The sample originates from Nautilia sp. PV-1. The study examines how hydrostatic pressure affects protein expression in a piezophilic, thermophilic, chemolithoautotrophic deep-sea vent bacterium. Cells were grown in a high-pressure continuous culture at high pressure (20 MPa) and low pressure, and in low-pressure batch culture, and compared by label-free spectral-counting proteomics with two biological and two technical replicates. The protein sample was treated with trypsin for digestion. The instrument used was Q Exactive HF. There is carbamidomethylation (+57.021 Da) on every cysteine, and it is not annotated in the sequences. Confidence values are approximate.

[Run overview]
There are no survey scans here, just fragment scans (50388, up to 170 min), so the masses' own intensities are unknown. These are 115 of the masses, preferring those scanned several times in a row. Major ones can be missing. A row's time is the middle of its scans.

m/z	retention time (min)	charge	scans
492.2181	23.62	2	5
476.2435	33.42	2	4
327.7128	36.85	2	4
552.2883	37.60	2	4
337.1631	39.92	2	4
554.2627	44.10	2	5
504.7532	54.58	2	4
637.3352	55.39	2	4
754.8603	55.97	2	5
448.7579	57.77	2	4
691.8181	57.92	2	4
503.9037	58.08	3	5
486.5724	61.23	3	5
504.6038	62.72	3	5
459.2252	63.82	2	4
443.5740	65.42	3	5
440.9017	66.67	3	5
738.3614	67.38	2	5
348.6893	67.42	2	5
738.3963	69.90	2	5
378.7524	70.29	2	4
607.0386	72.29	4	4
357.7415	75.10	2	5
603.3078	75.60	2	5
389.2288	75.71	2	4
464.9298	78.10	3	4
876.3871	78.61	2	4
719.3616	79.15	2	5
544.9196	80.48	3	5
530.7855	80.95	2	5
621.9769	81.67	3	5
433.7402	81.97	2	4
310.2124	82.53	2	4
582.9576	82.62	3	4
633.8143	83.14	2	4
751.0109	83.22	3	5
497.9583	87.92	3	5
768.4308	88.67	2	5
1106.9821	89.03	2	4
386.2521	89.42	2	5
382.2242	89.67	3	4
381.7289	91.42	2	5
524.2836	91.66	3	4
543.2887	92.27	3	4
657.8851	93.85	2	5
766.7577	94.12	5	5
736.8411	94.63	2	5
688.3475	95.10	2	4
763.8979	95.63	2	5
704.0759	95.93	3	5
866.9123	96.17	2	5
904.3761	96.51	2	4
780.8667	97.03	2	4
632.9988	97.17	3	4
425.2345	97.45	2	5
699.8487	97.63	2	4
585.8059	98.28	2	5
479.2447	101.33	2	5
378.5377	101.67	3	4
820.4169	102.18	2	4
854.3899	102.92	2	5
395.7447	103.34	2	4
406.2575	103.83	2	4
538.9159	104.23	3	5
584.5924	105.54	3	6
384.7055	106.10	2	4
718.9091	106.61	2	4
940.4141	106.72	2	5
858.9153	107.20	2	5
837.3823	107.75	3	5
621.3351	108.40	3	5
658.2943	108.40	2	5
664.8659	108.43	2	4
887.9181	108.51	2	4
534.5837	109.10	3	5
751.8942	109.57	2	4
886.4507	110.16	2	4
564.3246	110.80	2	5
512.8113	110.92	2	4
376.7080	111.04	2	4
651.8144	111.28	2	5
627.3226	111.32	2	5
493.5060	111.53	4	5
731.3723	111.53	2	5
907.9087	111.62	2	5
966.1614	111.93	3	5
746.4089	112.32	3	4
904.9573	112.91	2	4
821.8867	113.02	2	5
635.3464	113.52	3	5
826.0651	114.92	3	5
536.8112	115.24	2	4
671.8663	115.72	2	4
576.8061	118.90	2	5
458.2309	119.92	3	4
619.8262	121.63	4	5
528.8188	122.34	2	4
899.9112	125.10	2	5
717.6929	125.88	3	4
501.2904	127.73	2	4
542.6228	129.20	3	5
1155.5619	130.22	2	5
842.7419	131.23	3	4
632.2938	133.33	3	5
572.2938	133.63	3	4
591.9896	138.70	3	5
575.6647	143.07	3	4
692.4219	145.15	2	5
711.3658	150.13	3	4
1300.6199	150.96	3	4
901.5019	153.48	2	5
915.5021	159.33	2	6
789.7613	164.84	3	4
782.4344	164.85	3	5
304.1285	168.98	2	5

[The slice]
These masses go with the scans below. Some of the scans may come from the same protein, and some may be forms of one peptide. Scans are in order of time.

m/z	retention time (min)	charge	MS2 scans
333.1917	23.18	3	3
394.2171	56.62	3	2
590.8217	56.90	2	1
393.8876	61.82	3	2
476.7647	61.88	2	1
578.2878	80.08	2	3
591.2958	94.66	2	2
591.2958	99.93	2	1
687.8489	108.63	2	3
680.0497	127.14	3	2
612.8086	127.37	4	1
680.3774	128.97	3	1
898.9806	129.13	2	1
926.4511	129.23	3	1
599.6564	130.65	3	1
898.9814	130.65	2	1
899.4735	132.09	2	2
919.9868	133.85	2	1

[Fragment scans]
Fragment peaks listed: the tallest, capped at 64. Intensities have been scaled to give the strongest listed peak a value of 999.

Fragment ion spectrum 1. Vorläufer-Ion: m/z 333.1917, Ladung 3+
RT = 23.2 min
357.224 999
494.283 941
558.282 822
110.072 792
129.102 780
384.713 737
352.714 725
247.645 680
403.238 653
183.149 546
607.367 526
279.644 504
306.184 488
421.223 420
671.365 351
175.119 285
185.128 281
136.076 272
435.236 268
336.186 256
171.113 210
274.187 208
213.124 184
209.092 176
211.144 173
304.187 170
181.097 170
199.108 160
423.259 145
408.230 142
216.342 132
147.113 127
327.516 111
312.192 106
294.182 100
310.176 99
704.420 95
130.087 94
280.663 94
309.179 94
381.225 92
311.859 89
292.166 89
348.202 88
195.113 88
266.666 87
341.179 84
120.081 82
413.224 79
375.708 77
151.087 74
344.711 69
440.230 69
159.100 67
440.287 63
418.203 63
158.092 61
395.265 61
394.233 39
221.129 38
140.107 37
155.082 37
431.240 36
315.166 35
Interpretation: KTPLHM(ox)VR - 0.99
Fragment ions: 110.072 is H immonium, 158.092 is y(1)-NH3, 175.119 is y(1), 213.124 is b(2)-NH3, 247.645 is y(4)-CH4SO++, 274.187 is y(2), 279.644 is y(4)++, 280.663 is b(5)-NH3++, 294.182 is int TPL-H2O, 304.187 is y(5)-CH4SO++, 310.176 is b(3)-NH3, 311.859 is precursor-CH4SO+++, 312.192 is int TPL, 327.516 is precursor-NH3+++, 336.186 is y(5)++, 348.202 is int PLH, 352.714 is y(6)-CH4SO++, 357.224 is y(3)-CH4SO, 384.713 is y(6)++, 403.238 is y(7)-CH4SO++, 421.223 is y(3), 423.259 is b(4)-NH3, 435.236 is y(7)++, 440.287 is b(4), 494.283 is y(4)-CH4SO, 558.282 is y(4), 607.367 is y(5)-CH4SO, 671.365 is y(5), 704.420 is y(6)-CH4SO

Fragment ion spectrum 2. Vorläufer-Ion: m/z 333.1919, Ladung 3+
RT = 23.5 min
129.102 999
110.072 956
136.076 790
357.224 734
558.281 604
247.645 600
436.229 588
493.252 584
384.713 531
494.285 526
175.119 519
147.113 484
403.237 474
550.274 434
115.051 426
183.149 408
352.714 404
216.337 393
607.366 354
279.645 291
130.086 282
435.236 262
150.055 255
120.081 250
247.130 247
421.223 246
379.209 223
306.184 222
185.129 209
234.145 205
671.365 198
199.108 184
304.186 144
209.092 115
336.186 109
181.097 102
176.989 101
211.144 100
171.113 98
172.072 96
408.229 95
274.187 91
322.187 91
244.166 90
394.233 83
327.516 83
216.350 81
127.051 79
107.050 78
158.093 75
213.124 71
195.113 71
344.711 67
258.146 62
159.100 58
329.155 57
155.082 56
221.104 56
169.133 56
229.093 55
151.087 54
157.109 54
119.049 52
The same precursor as scan 1 and at about the same time. Recurring here: that scan's y(2), y(3), y(4), y(4)++, y(5), y(5)++, y(6)++ and y(7)++.
Interpretation: KTPLHM(ox)VR - 0.99
Fragment ions: 110.072 is H immonium, 157.109 is y(1)-H2O, 158.093 is y(1)-NH3, 175.119 is y(1), 213.124 is b(2)-NH3, 247.645 is y(4)-CH4SO++, 274.187 is y(2), 279.645 is y(4)++, 304.186 is y(5)-CH4SO++, 327.516 is precursor-NH3+++, 336.186 is y(5)++, 352.714 is y(6)-CH4SO++, 357.224 is y(3)-CH4SO, 384.713 is y(6)++, 403.237 is y(7)-CH4SO++, 421.223 is y(3), 435.236 is y(7)++, 494.285 is y(4)-CH4SO, 558.281 is y(4), 607.366 is y(5)-CH4SO, 671.365 is y(5)

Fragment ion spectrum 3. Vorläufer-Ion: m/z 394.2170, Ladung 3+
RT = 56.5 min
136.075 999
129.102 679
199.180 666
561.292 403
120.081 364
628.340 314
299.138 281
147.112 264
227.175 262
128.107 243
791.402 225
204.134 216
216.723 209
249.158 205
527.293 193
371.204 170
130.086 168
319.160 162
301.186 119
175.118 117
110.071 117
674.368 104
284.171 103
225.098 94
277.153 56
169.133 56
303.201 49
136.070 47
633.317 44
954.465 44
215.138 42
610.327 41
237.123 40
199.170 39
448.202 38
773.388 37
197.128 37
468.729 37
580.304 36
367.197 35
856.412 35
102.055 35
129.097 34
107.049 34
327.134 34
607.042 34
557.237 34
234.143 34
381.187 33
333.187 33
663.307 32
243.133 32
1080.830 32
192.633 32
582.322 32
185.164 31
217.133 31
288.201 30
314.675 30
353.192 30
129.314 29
Interpretation: ILYYTGVSHK - 0.99
Fragment ions: 110.071 is H immonium, 129.102 is y(1)-H2O, 130.086 is y(1)-NH3, 136.075 is Y immonium, 147.112 is y(1), 199.180 is a(2), 225.098 is int SH, 227.175 is b(2), 249.158 is int LY-CO, 277.153 is int LY, 284.171 is y(2), 299.138 is int YY-CO, 314.675 is y(6)++, 327.134 is int YY, 353.192 is y(3)-H2O, 371.204 is y(3), 381.187 is int GVSH, 468.729 is y(8)-H2O++, 527.293 is y(5), 610.327 is y(6)-H2O, 628.340 is y(6), 773.388 is y(7)-H2O, 791.402 is y(7), 954.465 is y(8)

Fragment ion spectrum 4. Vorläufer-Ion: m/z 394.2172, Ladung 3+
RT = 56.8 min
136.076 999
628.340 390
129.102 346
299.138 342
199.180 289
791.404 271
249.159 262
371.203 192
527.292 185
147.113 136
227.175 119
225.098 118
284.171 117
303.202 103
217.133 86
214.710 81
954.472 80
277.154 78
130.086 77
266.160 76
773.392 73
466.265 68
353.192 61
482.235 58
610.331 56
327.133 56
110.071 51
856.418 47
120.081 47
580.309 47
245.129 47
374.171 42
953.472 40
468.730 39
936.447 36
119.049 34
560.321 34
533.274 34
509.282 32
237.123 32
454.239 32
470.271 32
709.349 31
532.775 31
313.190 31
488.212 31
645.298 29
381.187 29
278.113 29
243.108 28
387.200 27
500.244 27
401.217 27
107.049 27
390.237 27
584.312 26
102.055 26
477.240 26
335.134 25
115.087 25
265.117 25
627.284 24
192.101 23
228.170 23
Same precursor as scan 3 and at about the same time. Shared peaks include scan 3's b(2), y(1), y(2), y(3), y(5), y(6), y(7) and y(8).
Interpretation: ILYYTGVSHK - 0.99
Fragment ions: 110.071 is H immonium, 129.102 is y(1)-H2O, 130.086 is y(1)-NH3, 136.076 is Y immonium, 147.113 is y(1), 199.180 is a(2), 225.098 is int SH, 227.175 is b(2), 237.123 is int YT-CO, 249.159 is int LY-CO, 265.117 is int YT, 266.160 is y(2)-H2O, 277.154 is int LY, 284.171 is y(2), 299.138 is int YY-CO, 327.133 is int YY, 353.192 is y(3)-H2O, 371.203 is y(3), 381.187 is int GVSH, 387.200 is y(7)-H2O++, 390.237 is b(3), 468.730 is y(8)-H2O++, 470.271 is y(4), 509.282 is y(5)-H2O, 527.292 is y(5), 610.331 is y(6)-H2O, 628.340 is y(6), 773.392 is y(7)-H2O, 791.404 is y(7), 954.472 is y(8)

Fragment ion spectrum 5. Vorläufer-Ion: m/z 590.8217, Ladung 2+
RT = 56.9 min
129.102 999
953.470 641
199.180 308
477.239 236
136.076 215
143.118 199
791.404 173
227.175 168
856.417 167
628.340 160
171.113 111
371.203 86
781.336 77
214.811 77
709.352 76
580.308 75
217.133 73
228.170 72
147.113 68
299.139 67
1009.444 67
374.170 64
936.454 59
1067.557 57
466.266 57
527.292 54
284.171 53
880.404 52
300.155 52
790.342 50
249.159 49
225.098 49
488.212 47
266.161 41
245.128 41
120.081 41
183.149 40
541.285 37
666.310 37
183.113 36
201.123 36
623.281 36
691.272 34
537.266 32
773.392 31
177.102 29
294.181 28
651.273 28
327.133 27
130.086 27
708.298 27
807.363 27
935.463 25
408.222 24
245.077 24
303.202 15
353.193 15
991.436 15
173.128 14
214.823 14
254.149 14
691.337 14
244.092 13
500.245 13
Same neutral mass as scan 3, at another charge and at about the same time. The peaks in common include scan 3's b(2), y(1), y(2), y(3), y(5), y(6) and y(7).
Interpretation: ILYYTGVSHK - 0.99
Fragment ions: 129.102 is y(1)-H2O, 130.086 is y(1)-NH3, 136.076 is Y immonium, 147.113 is y(1), 199.180 is a(2), 227.175 is b(2), 266.161 is y(2)-H2O, 284.171 is y(2), 353.193 is y(3)-H2O, 371.203 is y(3), 527.292 is y(5), 628.340 is y(6), 773.392 is y(7)-H2O, 791.404 is y(7), 936.454 is y(8)-H2O, 1067.557 is y(9)

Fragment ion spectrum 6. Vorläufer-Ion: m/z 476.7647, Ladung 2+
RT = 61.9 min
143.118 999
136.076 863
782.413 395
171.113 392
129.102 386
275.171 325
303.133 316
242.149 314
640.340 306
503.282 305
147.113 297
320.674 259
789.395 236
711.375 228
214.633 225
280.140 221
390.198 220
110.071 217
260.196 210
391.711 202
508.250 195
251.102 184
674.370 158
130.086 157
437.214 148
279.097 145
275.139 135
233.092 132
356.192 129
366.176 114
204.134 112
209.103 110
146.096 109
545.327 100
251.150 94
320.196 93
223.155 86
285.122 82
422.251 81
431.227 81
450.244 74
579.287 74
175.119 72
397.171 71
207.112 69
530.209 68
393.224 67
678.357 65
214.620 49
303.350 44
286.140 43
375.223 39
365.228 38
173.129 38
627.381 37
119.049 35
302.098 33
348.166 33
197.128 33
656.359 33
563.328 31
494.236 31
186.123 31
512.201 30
Interpretation: GIAAHIDAGK - 0.99
Fragment ions: 110.071 is H immonium, 129.102 is y(1)-H2O, 130.086 is y(1)-NH3, 143.118 is a(2), 147.113 is y(1), 171.113 is b(2), 186.123 is y(2)-H2O, 204.134 is y(2), 209.103 is int AH, 223.155 is int HI-CO, 242.149 is b(3), 251.150 is int HI, 275.171 is y(3), 280.140 is int AAH, 320.674 is y(6)++, 356.192 is y(7)++, 366.176 is int HID, 390.198 is y(4), 391.711 is y(8)++, 393.224 is int IAAH, 422.251 is a(5), 437.214 is int AHID, 450.244 is b(5), 503.282 is y(5), 563.328 is b(6), 640.340 is y(6), 678.357 is b(7), 711.375 is y(7), 782.413 is y(8)

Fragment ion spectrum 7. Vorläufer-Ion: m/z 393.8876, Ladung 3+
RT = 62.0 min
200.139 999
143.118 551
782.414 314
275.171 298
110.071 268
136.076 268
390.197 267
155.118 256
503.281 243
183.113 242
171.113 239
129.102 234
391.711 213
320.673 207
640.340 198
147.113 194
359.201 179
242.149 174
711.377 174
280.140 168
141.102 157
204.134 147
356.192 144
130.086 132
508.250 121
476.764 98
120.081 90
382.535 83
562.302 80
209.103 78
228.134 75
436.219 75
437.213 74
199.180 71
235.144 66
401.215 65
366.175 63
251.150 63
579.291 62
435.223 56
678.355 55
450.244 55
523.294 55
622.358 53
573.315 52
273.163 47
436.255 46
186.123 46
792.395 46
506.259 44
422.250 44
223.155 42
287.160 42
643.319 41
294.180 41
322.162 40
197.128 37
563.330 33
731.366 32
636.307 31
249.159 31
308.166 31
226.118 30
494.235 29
Against scan 6, the neutral mass is about 227.13 Da heavier. The peaks in common include scan 6's y(4), y(5), y(6), y(6)++, y(7), y(7)++, y(8) and y(8)++.
Interpretation: NIGIAAHIDAGK - 0.99
Fragment ions: 110.071 is H immonium, 129.102 is y(1)-H2O, 130.086 is y(1)-NH3, 143.118 is int IG-CO, 147.113 is y(1), 171.113 is int IG, 186.123 is y(2)-H2O, 200.139 is a(2), 204.134 is y(2), 209.103 is int AH, 223.155 is int HI-CO, 228.134 is b(2), 242.149 is int GIA, 251.150 is int HI, 275.171 is y(3), 280.140 is int AAH, 320.673 is y(6)++, 356.192 is y(7)++, 366.175 is int HID, 390.197 is y(4), 391.711 is y(8)++, 437.213 is int AHID, 476.764 is y(10)++, 503.281 is y(5), 640.340 is y(6), 711.377 is y(7), 782.414 is y(8)

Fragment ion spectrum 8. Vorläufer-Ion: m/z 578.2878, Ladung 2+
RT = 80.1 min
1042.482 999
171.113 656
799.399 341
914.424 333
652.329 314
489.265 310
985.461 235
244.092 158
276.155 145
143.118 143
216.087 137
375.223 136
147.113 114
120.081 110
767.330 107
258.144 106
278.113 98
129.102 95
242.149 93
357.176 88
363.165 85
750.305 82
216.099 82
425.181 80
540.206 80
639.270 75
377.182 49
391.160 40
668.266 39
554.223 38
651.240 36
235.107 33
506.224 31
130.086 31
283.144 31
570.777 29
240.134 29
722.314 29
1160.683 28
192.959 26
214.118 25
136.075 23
Interpretation: IGADFYNVEK - 0.99
Fragment ions: 120.081 is F immonium, 129.102 is y(1)-H2O, 130.086 is y(1)-NH3, 136.075 is Y immonium, 143.118 is a(2), 147.113 is y(1), 171.113 is b(2), 214.118 is int NV, 242.149 is b(3), 244.092 is int GAD, 258.144 is y(2)-H2O, 276.155 is y(2), 278.113 is int YN, 357.176 is b(4), 375.223 is y(3), 377.182 is int YNV, 391.160 is int GADF, 425.181 is int FYN, 489.265 is y(4), 506.224 is int YNVE, 540.206 is int DFYN, 652.329 is y(5), 799.399 is y(6), 914.424 is y(7), 985.461 is y(8), 1042.482 is y(9)

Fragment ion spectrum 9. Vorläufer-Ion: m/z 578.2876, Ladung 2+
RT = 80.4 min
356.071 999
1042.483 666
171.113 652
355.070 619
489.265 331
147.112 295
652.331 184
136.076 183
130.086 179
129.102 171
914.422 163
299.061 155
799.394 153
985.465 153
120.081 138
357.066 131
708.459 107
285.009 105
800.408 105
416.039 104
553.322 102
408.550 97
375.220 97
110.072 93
Same precursor as scan 8 and at about the same time. The peaks in common include scan 8's y(1), y(3), y(4), y(5), y(6), y(7), y(8) and y(9).
Interpretation: IGADFYNVEK - 0.99
Fragment ions: 120.081 is F immonium, 129.102 is y(1)-H2O, 130.086 is y(1)-NH3, 136.076 is Y immonium, 147.112 is y(1), 171.113 is b(2), 375.220 is y(3), 489.265 is y(4), 652.331 is y(5), 799.394 is y(6), 914.422 is y(7), 985.465 is y(8), 1042.483 is y(9)

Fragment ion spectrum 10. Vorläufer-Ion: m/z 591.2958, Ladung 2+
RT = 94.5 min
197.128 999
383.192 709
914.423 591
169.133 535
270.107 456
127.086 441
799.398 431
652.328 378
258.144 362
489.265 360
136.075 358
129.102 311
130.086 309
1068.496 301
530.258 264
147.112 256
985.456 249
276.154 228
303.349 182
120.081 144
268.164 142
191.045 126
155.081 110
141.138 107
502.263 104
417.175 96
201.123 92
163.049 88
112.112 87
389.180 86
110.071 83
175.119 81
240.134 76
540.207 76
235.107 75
Compared with scan 8, this peptide measures about 26.02 Da heavier. Shared peaks include scan 8's y(1), y(2), y(4), y(5), y(6), y(7) and y(8). Moved by the same mass: scan 8's b(2) to 197.128, b(3) to 268.164, b(4) to 383.192.
Interpretation: (+26)-IGADFYNVEK - 0.80
Fragment ions: 112.112 is a(1), 120.081 is F immonium, 129.102 is y(1)-H2O, 130.086 is y(1)-NH3, 136.075 is Y immonium, 147.112 is y(1), 169.133 is a(2), 197.128 is b(2), 258.144 is y(2)-H2O, 268.164 is b(3), 276.154 is y(2), 383.192 is b(4), 489.265 is y(4), 502.263 is a(5), 530.258 is b(5), 540.207 is int DFYN, 652.328 is y(5), 799.398 is y(6), 914.423 is y(7), 985.456 is y(8)

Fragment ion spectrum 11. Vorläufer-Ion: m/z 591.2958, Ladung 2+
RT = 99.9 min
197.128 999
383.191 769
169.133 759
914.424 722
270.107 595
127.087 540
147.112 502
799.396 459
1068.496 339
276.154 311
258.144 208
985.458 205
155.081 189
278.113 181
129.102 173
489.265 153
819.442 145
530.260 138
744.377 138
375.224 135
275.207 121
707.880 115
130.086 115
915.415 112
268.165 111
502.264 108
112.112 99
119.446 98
Compared with scan 8, this peptide measures about 26.02 Da heavier. Shared peaks include scan 8's y(1), y(2), y(3), y(4), y(6), y(7) and y(8). Moved by the same mass: that scan's b(2) to 197.128, b(3) to 268.165, b(4) to 383.191.
Interpretation: (+26)-IGADFYNVEK - 0.85
Fragment ions: 112.112 is a(1), 129.102 is y(1)-H2O, 130.086 is y(1)-NH3, 147.112 is y(1), 169.133 is a(2), 197.128 is b(2), 258.144 is y(2)-H2O, 268.165 is b(3), 276.154 is y(2), 278.113 is int YN, 375.224 is y(3), 383.191 is b(4), 489.265 is y(4), 502.264 is a(5), 530.260 is b(5), 799.396 is y(6), 914.424 is y(7), 985.458 is y(8)

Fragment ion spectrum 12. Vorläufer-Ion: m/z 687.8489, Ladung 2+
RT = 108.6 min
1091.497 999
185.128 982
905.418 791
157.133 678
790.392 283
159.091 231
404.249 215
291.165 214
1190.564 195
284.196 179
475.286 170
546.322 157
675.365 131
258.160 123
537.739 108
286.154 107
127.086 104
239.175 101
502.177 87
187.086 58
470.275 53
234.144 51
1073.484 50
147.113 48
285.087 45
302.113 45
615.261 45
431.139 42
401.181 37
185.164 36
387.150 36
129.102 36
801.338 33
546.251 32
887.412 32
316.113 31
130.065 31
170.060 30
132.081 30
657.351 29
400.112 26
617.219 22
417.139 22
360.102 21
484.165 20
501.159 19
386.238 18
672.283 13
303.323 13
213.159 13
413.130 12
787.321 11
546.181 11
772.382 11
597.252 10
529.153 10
Interpretation: ALVWDDEAALGSK - 0.99
Fragment ions: 129.102 is y(1)-H2O, 147.113 is y(1), 157.133 is a(2), 159.091 is W immonium, 185.128 is b(2), 185.164 is int LV-CO, 213.159 is int LV, 234.144 is y(2), 258.160 is int VW-CO, 284.196 is b(3), 286.154 is int VW, 291.165 is y(3), 302.113 is int WD, 316.113 is int DEA, 360.102 is int DDE, 386.238 is y(4)-H2O, 387.150 is int DEAA, 401.181 is int VWD, 404.249 is y(4), 417.139 is int WDD, 431.139 is int DDEA, 470.275 is b(4), 475.286 is y(5), 537.739 is y(10)-NH3++, 546.181 is int WDDE, 546.251 is y(10)++, 546.322 is y(6), 657.351 is y(7)-H2O, 675.365 is y(7), 772.382 is y(8)-H2O, 790.392 is y(8), 887.412 is y(9)-H2O, 905.418 is y(9), 1073.484 is y(10)-H2O, 1091.497 is y(10), 1190.564 is y(11)

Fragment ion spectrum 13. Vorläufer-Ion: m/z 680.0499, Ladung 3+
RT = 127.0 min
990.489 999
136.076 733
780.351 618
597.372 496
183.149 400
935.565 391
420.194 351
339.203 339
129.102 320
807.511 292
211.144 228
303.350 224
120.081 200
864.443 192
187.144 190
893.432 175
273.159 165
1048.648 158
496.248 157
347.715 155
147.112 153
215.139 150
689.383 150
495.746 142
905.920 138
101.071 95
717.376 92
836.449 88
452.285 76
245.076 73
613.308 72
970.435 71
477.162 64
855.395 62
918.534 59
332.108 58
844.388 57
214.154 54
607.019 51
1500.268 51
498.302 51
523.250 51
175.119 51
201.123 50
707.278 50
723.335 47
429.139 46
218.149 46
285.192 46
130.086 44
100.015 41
Interpretation: LKANAVPIQIPIGAEDNFK - 0.99
Fragment ions: 101.071 is Q immonium, 120.081 is F immonium, 129.102 is y(1)-H2O, 130.086 is y(1)-NH3, 147.112 is y(1), 183.149 is int PI-CO, 211.144 is int PI, 245.076 is int ED, 339.203 is b(7)-NH3++, 347.715 is b(7)++, 452.285 is int PIQI, 495.746 is y(9)++, 496.248 is y(9)++ isotope, 498.302 is b(5), 523.250 is y(4), 597.372 is b(6), 723.335 is y(6), 780.351 is y(7), 807.511 is b(8), 893.432 is y(8), 918.534 is b(9)-NH3, 935.565 is b(9), 990.489 is y(9), 1048.648 is b(10)

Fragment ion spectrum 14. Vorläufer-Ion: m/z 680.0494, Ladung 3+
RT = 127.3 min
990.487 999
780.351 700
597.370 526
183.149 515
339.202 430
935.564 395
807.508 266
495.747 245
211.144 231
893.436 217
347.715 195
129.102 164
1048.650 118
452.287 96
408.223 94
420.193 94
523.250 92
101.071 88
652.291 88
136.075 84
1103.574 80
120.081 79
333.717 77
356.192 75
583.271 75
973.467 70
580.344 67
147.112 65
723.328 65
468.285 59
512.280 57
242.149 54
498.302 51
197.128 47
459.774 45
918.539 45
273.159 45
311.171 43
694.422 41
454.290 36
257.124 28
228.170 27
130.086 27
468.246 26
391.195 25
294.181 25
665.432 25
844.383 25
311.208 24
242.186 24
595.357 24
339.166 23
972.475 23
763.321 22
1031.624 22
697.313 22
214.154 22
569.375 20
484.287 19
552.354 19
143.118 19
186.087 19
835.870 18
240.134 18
The same precursor as scan 13 and at about the same time. Recurring here: that scan's b(10), y(1), y(4), y(6), y(7), y(8), y(9) and y(9)++.
Interpretation: LKANAVPIQIPIGAEDNFK - 0.99
Fragment ions: 101.071 is Q immonium, 120.081 is F immonium, 129.102 is y(1)-H2O, 130.086 is y(1)-NH3, 147.112 is y(1), 183.149 is int PI-CO, 186.087 is int AN, 197.128 is int VP, 211.144 is int PI, 214.154 is int IQ-CO, 242.149 is int IQ, 242.186 is b(2), 257.124 is int ANA, 294.181 is y(2), 339.202 is b(7)-NH3++, 347.715 is b(7)++, 356.192 is int ANAV, 391.195 is y(3)-NH3, 408.223 is y(3), 452.287 is int PIQI, 459.774 is b(9)-NH3++, 468.246 is int PIGAE, 468.285 is b(9)++, 495.747 is y(9)++, 498.302 is b(5), 523.250 is y(4), 569.375 is a(6), 580.344 is b(6)-NH3, 583.271 is int PIGAED, 597.370 is b(6), 652.291 is y(5), 694.422 is b(7), 723.328 is y(6), 763.321 is y(7)-NH3, 780.351 is y(7), 807.508 is b(8), 893.436 is y(8), 918.539 is b(9)-NH3, 935.564 is b(9), 972.475 is y(9)-H2O, 973.467 is y(9)-NH3, 990.487 is y(9), 1031.624 is b(10)-NH3, 1048.650 is b(10), 1103.574 is y(10)

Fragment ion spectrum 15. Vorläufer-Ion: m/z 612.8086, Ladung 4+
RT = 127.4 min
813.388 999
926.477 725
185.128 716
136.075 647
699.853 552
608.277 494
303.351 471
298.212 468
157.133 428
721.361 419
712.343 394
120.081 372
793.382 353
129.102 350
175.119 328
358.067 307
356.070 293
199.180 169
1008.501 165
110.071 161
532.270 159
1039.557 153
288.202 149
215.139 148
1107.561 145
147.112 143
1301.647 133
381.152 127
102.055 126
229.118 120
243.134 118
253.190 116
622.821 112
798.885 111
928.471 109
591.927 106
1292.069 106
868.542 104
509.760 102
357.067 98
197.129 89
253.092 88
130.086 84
Interpretation: DHQINIIDTPGHVDFTIEVER - 0.99
Fragment ions: 102.055 is E immonium, 110.071 is H immonium, 120.081 is F immonium, 175.119 is y(1), 253.092 is b(2), 381.152 is b(3), 532.270 is y(4), 608.277 is b(5), 622.821 is y(10)++, 699.853 is y(12)++, 712.343 is b(13)-NH3++, 721.361 is b(6), 798.885 is y(14)-H2O++, 1008.501 is y(8), 1107.561 is y(9), 1301.647 is y(11)
Likely interfering peptide: ALILTTGTFMR, charge 2, m/z 612.34; its peaks: 185.128 is b(2), 298.212 is b(3), 813.388 is y(7), 926.477 is y(8), 1039.557 is y(9)

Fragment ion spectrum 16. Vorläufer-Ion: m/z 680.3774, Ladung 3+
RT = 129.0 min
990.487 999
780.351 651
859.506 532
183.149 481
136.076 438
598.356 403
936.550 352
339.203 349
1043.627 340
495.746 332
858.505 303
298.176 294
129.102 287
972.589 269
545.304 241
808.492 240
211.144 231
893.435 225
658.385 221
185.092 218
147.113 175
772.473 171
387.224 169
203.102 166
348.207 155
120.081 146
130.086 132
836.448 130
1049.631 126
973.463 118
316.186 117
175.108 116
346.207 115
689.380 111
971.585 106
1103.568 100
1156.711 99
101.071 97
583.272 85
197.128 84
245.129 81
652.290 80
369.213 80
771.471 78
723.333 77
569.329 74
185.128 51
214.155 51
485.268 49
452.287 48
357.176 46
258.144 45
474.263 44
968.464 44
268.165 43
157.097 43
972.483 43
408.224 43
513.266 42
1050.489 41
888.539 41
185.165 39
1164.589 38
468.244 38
Relative to scan 13, this peptide measures about 0.98 Da heavier. Recurring here: scan 13's y(1), y(6), y(7), y(8), y(9) and y(9)++. Moved by the same mass, divided by the ion's charge: scan 13's b(6) to 598.356, b(7)++ to 348.207, b(8) to 808.492, b(9) to 936.550, b(10) to 1049.631.
Interpretation: LKAN(deam)AVPIQIPIGAEDNFK - 0.95
Fragment ions: 101.071 is Q immonium, 120.081 is F immonium, 129.102 is y(1)-H2O, 130.086 is y(1)-NH3, 147.113 is y(1), 183.149 is int PI-CO, 197.128 is int VP, 211.144 is int PI, 268.165 is int AVP, 339.203 is b(7)-H2O++, 348.207 is b(7)++, 357.176 is int AN(deam)AV, 408.224 is y(3), 452.287 is int PIQI, 468.244 is int PIGAE, 495.746 is y(9)++, 583.272 is int PIGAED, 598.356 is b(6), 652.290 is y(5), 723.333 is y(6), 780.351 is y(7), 808.492 is b(8), 893.435 is y(8), 936.550 is b(9), 972.483 is y(9)-H2O, 973.463 is y(9)-NH3, 990.487 is y(9), 1049.631 is b(10), 1103.568 is y(10)

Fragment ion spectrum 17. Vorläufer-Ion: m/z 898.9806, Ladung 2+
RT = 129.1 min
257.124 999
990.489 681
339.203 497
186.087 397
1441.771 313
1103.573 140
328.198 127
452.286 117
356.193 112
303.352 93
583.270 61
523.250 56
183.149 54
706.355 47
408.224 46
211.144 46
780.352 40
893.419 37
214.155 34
Relative to scan 14, this peptide measures about 241.18 Da lighter. Recurring here: that scan's y(3), y(4), y(7), y(9) and y(10). Shifted by that mass: that scan's b(5) to 257.124 (b(3) here), b(6) to 356.193 (b(4) here).
Interpretation: ANAVPIQIPIGAEDNFK - 0.99
Fragment ions: 183.149 is int PI-CO, 186.087 is b(2), 211.144 is int PI, 257.124 is b(3), 328.198 is a(4), 339.203 is int PIQ, 356.193 is b(4), 408.224 is y(3), 452.286 is int PIQI, 523.250 is y(4), 583.270 is int PIGAED, 780.352 is y(7), 990.489 is y(9), 1103.573 is y(10), 1441.771 is y(13)

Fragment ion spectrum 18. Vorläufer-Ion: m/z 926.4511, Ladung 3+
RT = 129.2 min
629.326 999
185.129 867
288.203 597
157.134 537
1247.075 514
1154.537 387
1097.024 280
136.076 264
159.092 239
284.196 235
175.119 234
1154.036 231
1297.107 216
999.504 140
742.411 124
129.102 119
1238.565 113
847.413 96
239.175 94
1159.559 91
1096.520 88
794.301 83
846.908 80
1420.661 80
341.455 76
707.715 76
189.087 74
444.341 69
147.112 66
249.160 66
Interpretation: ALVWDDEAALGSKYEEQEIPEDLR as its M+1 isotope - 0.90
Fragment ions: 136.076 is Y immonium, 157.134 is a(2), 159.092 is W immonium, 175.119 is y(1), 185.129 is b(2), 284.196 is b(3), 288.203 is y(2), 629.326 is y(5), 742.411 is y(6), 846.908 is y(14)++, 847.413 is y(14)++ isotope, 999.504 is y(8), 1096.520 is y(19)++, 1097.024 is y(19)++ isotope, 1154.036 is y(20)++, 1154.537 is y(20)++ isotope, 1238.565 is y(21)-NH3++, 1247.075 is y(21)++, 1420.661 is y(11)

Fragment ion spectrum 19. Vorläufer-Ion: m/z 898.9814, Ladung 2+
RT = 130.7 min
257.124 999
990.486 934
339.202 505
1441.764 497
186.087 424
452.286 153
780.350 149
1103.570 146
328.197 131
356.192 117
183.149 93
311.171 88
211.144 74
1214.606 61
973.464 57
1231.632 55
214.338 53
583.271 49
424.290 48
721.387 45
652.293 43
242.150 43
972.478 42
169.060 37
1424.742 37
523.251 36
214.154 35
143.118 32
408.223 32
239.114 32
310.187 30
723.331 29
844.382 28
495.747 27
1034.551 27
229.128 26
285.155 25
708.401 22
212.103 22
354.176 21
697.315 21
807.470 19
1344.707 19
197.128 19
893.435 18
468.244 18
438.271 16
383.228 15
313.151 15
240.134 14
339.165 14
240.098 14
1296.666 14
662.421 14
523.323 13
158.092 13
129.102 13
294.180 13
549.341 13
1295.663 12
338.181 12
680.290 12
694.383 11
The same precursor as scan 17, but 2 min later. Shared peaks include that scan's b(3), b(4), y(3), y(4), y(7), y(9), y(10) and y(13).
Interpretation: ANAVPIQIPIGAEDNFK - 0.99
Fragment ions: 129.102 is y(1)-H2O, 158.092 is a(2), 169.060 is b(2)-NH3, 183.149 is int PI-CO, 186.087 is b(2), 197.128 is int VP, 211.144 is int PI, 214.154 is int IQ-CO, 229.128 is a(3), 239.114 is b(3)-H2O, 240.098 is b(3)-NH3, 242.150 is int IQ, 257.124 is b(3), 285.155 is int NAV, 294.180 is y(2), 328.197 is a(4), 338.181 is b(4)-H2O, 339.165 is b(4)-NH3, 339.202 is int PIQ, 356.192 is b(4), 408.223 is y(3), 438.271 is int VPIQ, 452.286 is int PIQI, 468.244 is int PIGAE, 495.747 is y(9)++, 523.251 is y(4), 549.341 is int PIQIP, 583.271 is int PIGAED, 652.293 is y(5), 662.421 is int PIQIPI, 694.383 is b(7), 721.387 is y(13)++, 723.331 is y(6), 780.350 is y(7), 807.470 is b(8), 893.435 is y(8), 972.478 is y(9)-H2O, 973.464 is y(9)-NH3, 990.486 is y(9), 1103.570 is y(10), 1214.606 is y(11)-NH3, 1231.632 is y(11), 1344.707 is y(12), 1424.742 is y(13)-NH3, 1441.764 is y(13)

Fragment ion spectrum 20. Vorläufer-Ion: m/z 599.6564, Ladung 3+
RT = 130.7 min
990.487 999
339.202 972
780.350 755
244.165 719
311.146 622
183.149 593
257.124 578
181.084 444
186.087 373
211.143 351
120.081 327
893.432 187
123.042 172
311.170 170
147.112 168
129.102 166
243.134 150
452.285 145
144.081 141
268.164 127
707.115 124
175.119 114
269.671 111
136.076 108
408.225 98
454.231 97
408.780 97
Same neutral mass as scan 17, in a different charge state, but 2 min later. The peaks in common include that scan's b(2), b(3), y(3), y(7) and y(9).
Interpretation: ANAVPIQIPIGAEDNFK - 0.90
Fragment ions: 120.081 is F immonium, 129.102 is y(1)-H2O, 147.112 is y(1), 186.087 is b(2), 257.124 is b(3), 268.164 is int AVP, 339.202 is int PIQ, 408.225 is y(3), 452.285 is int PIQI, 780.350 is y(7), 893.432 is y(8), 990.487 is y(9)

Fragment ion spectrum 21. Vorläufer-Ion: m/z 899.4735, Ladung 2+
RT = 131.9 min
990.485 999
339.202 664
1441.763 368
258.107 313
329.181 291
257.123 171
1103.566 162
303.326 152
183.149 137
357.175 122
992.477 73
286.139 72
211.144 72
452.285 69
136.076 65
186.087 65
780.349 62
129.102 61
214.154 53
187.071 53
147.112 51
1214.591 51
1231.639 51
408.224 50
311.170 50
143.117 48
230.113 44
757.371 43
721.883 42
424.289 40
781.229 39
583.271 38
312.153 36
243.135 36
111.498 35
Against scan 19, this peptide measures about 0.98 Da heavier. The peaks in common include scan 19's y(3), y(7), y(9), y(10) and y(13). Moved by the same mass: scan 19's b(2) to 187.071, b(3) to 258.107, b(4) to 357.175.
Interpretation: AN(deam)AVPIQIPIGAEDNFK - 0.95
Fragment ions: 129.102 is y(1)-H2O, 147.112 is y(1), 183.149 is int PI-CO, 187.071 is b(2), 211.144 is int PI, 230.113 is a(3), 258.107 is b(3), 286.139 is int N(deam)AV, 329.181 is a(4), 339.202 is int PIQ, 357.175 is b(4), 408.224 is y(3), 452.285 is int PIQI, 583.271 is int PIGAED, 780.349 is y(7), 990.485 is y(9), 1103.566 is y(10), 1214.591 is y(11)-NH3, 1441.763 is y(13)

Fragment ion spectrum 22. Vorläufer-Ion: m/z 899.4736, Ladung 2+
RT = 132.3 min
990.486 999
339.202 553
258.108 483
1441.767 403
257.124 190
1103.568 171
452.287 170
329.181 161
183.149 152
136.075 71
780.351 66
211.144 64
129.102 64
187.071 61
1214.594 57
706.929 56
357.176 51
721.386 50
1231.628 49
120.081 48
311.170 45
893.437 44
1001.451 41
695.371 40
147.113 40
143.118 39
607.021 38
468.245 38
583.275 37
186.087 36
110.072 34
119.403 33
The same precursor as scan 21 and at about the same time. The peaks in common include that scan's b(2), b(3), b(4), y(1), y(7), y(9), y(10) and y(13).
Interpretation: AN(deam)AVPIQIPIGAEDNFK - 0.95
Fragment ions: 120.081 is F immonium, 129.102 is y(1)-H2O, 147.113 is y(1), 183.149 is int PI-CO, 187.071 is b(2), 211.144 is int PI, 258.108 is b(3), 329.181 is a(4), 339.202 is int PIQ, 357.176 is b(4), 452.287 is int PIQI, 468.245 is int PIGAE, 583.275 is int PIGAED, 695.371 is b(7), 721.386 is y(13)++, 780.351 is y(7), 893.437 is y(8), 990.486 is y(9), 1103.568 is y(10), 1214.594 is y(11)-NH3, 1231.628 is y(11), 1441.767 is y(13)

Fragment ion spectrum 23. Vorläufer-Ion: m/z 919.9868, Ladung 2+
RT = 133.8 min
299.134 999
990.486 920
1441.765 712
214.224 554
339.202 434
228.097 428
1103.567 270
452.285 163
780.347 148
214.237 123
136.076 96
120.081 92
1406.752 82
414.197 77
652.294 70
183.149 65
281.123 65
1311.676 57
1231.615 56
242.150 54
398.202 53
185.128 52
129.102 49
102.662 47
Against scan 19, this peptide measures about 42.01 Da heavier. Shared peaks include scan 19's y(5), y(7), y(9), y(10) and y(13). Moved by the same mass: scan 19's b(2) to 228.097, b(3) to 299.134, b(4) to 398.202.
Interpretation: (ac)-ANAVPIQIPIGAEDNFK - 0.80
Fragment ions: 120.081 is F immonium, 129.102 is y(1)-H2O, 228.097 is b(2), 242.150 is int IQ, 281.123 is b(3)-H2O, 299.134 is b(3), 339.202 is int PIQ, 398.202 is b(4), 452.285 is int PIQI, 652.294 is y(5), 780.347 is y(7), 990.486 is y(9), 1103.567 is y(10), 1441.765 is y(13)

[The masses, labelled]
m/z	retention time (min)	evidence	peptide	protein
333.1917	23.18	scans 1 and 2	KTPLHM(ox)VR	fusA
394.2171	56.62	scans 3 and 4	ILYYTGVSHK	fusA
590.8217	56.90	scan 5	ILYYTGVSHK	fusA
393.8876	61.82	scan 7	NIGIAAHIDAGK	fusA
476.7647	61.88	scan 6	GIAAHIDAGK	fusA
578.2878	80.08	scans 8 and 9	IGADFYNVEK	fusA
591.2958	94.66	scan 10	(+26)-IGADFYNVEK (uncertain)	fusA, if the peptide is right
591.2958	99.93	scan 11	(+26)-IGADFYNVEK	fusA
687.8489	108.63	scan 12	ALVWDDEAALGSK	fusA
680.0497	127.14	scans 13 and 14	LKANAVPIQIPIGAEDNFK	fusA
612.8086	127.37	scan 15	DHQINIIDTPGHVDFTIEVER	fusA
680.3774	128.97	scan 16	LKAN(deam)AVPIQIPIGAEDNFK	fusA
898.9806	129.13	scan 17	ANAVPIQIPIGAEDNFK	fusA
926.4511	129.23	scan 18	ALVWDDEAALGSKYEEQEIPEDLR as its M+1 isotope	fusA
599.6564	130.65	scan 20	ANAVPIQIPIGAEDNFK	fusA
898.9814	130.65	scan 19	ANAVPIQIPIGAEDNFK	fusA
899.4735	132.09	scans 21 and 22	AN(deam)AVPIQIPIGAEDNFK	fusA
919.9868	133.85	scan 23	(ac)-ANAVPIQIPIGAEDNFK (uncertain)	fusA, if the peptide is right

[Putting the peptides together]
- Scans 1, 2, 3, 4, 5, 6, 7, 8, 9, 11, 12, 13, 14, 15, 16, 17, 18, 19, 20, 21 and 22: 10 peptides of Elongation factor G (fusA, B9L7K0, Nautilia profundicola). These scans cover residues 4-23, 30-39, 74-94, 140-149, 155-173 and 183-206 of its 693 residues. Scans 10 and 23 may belong here too.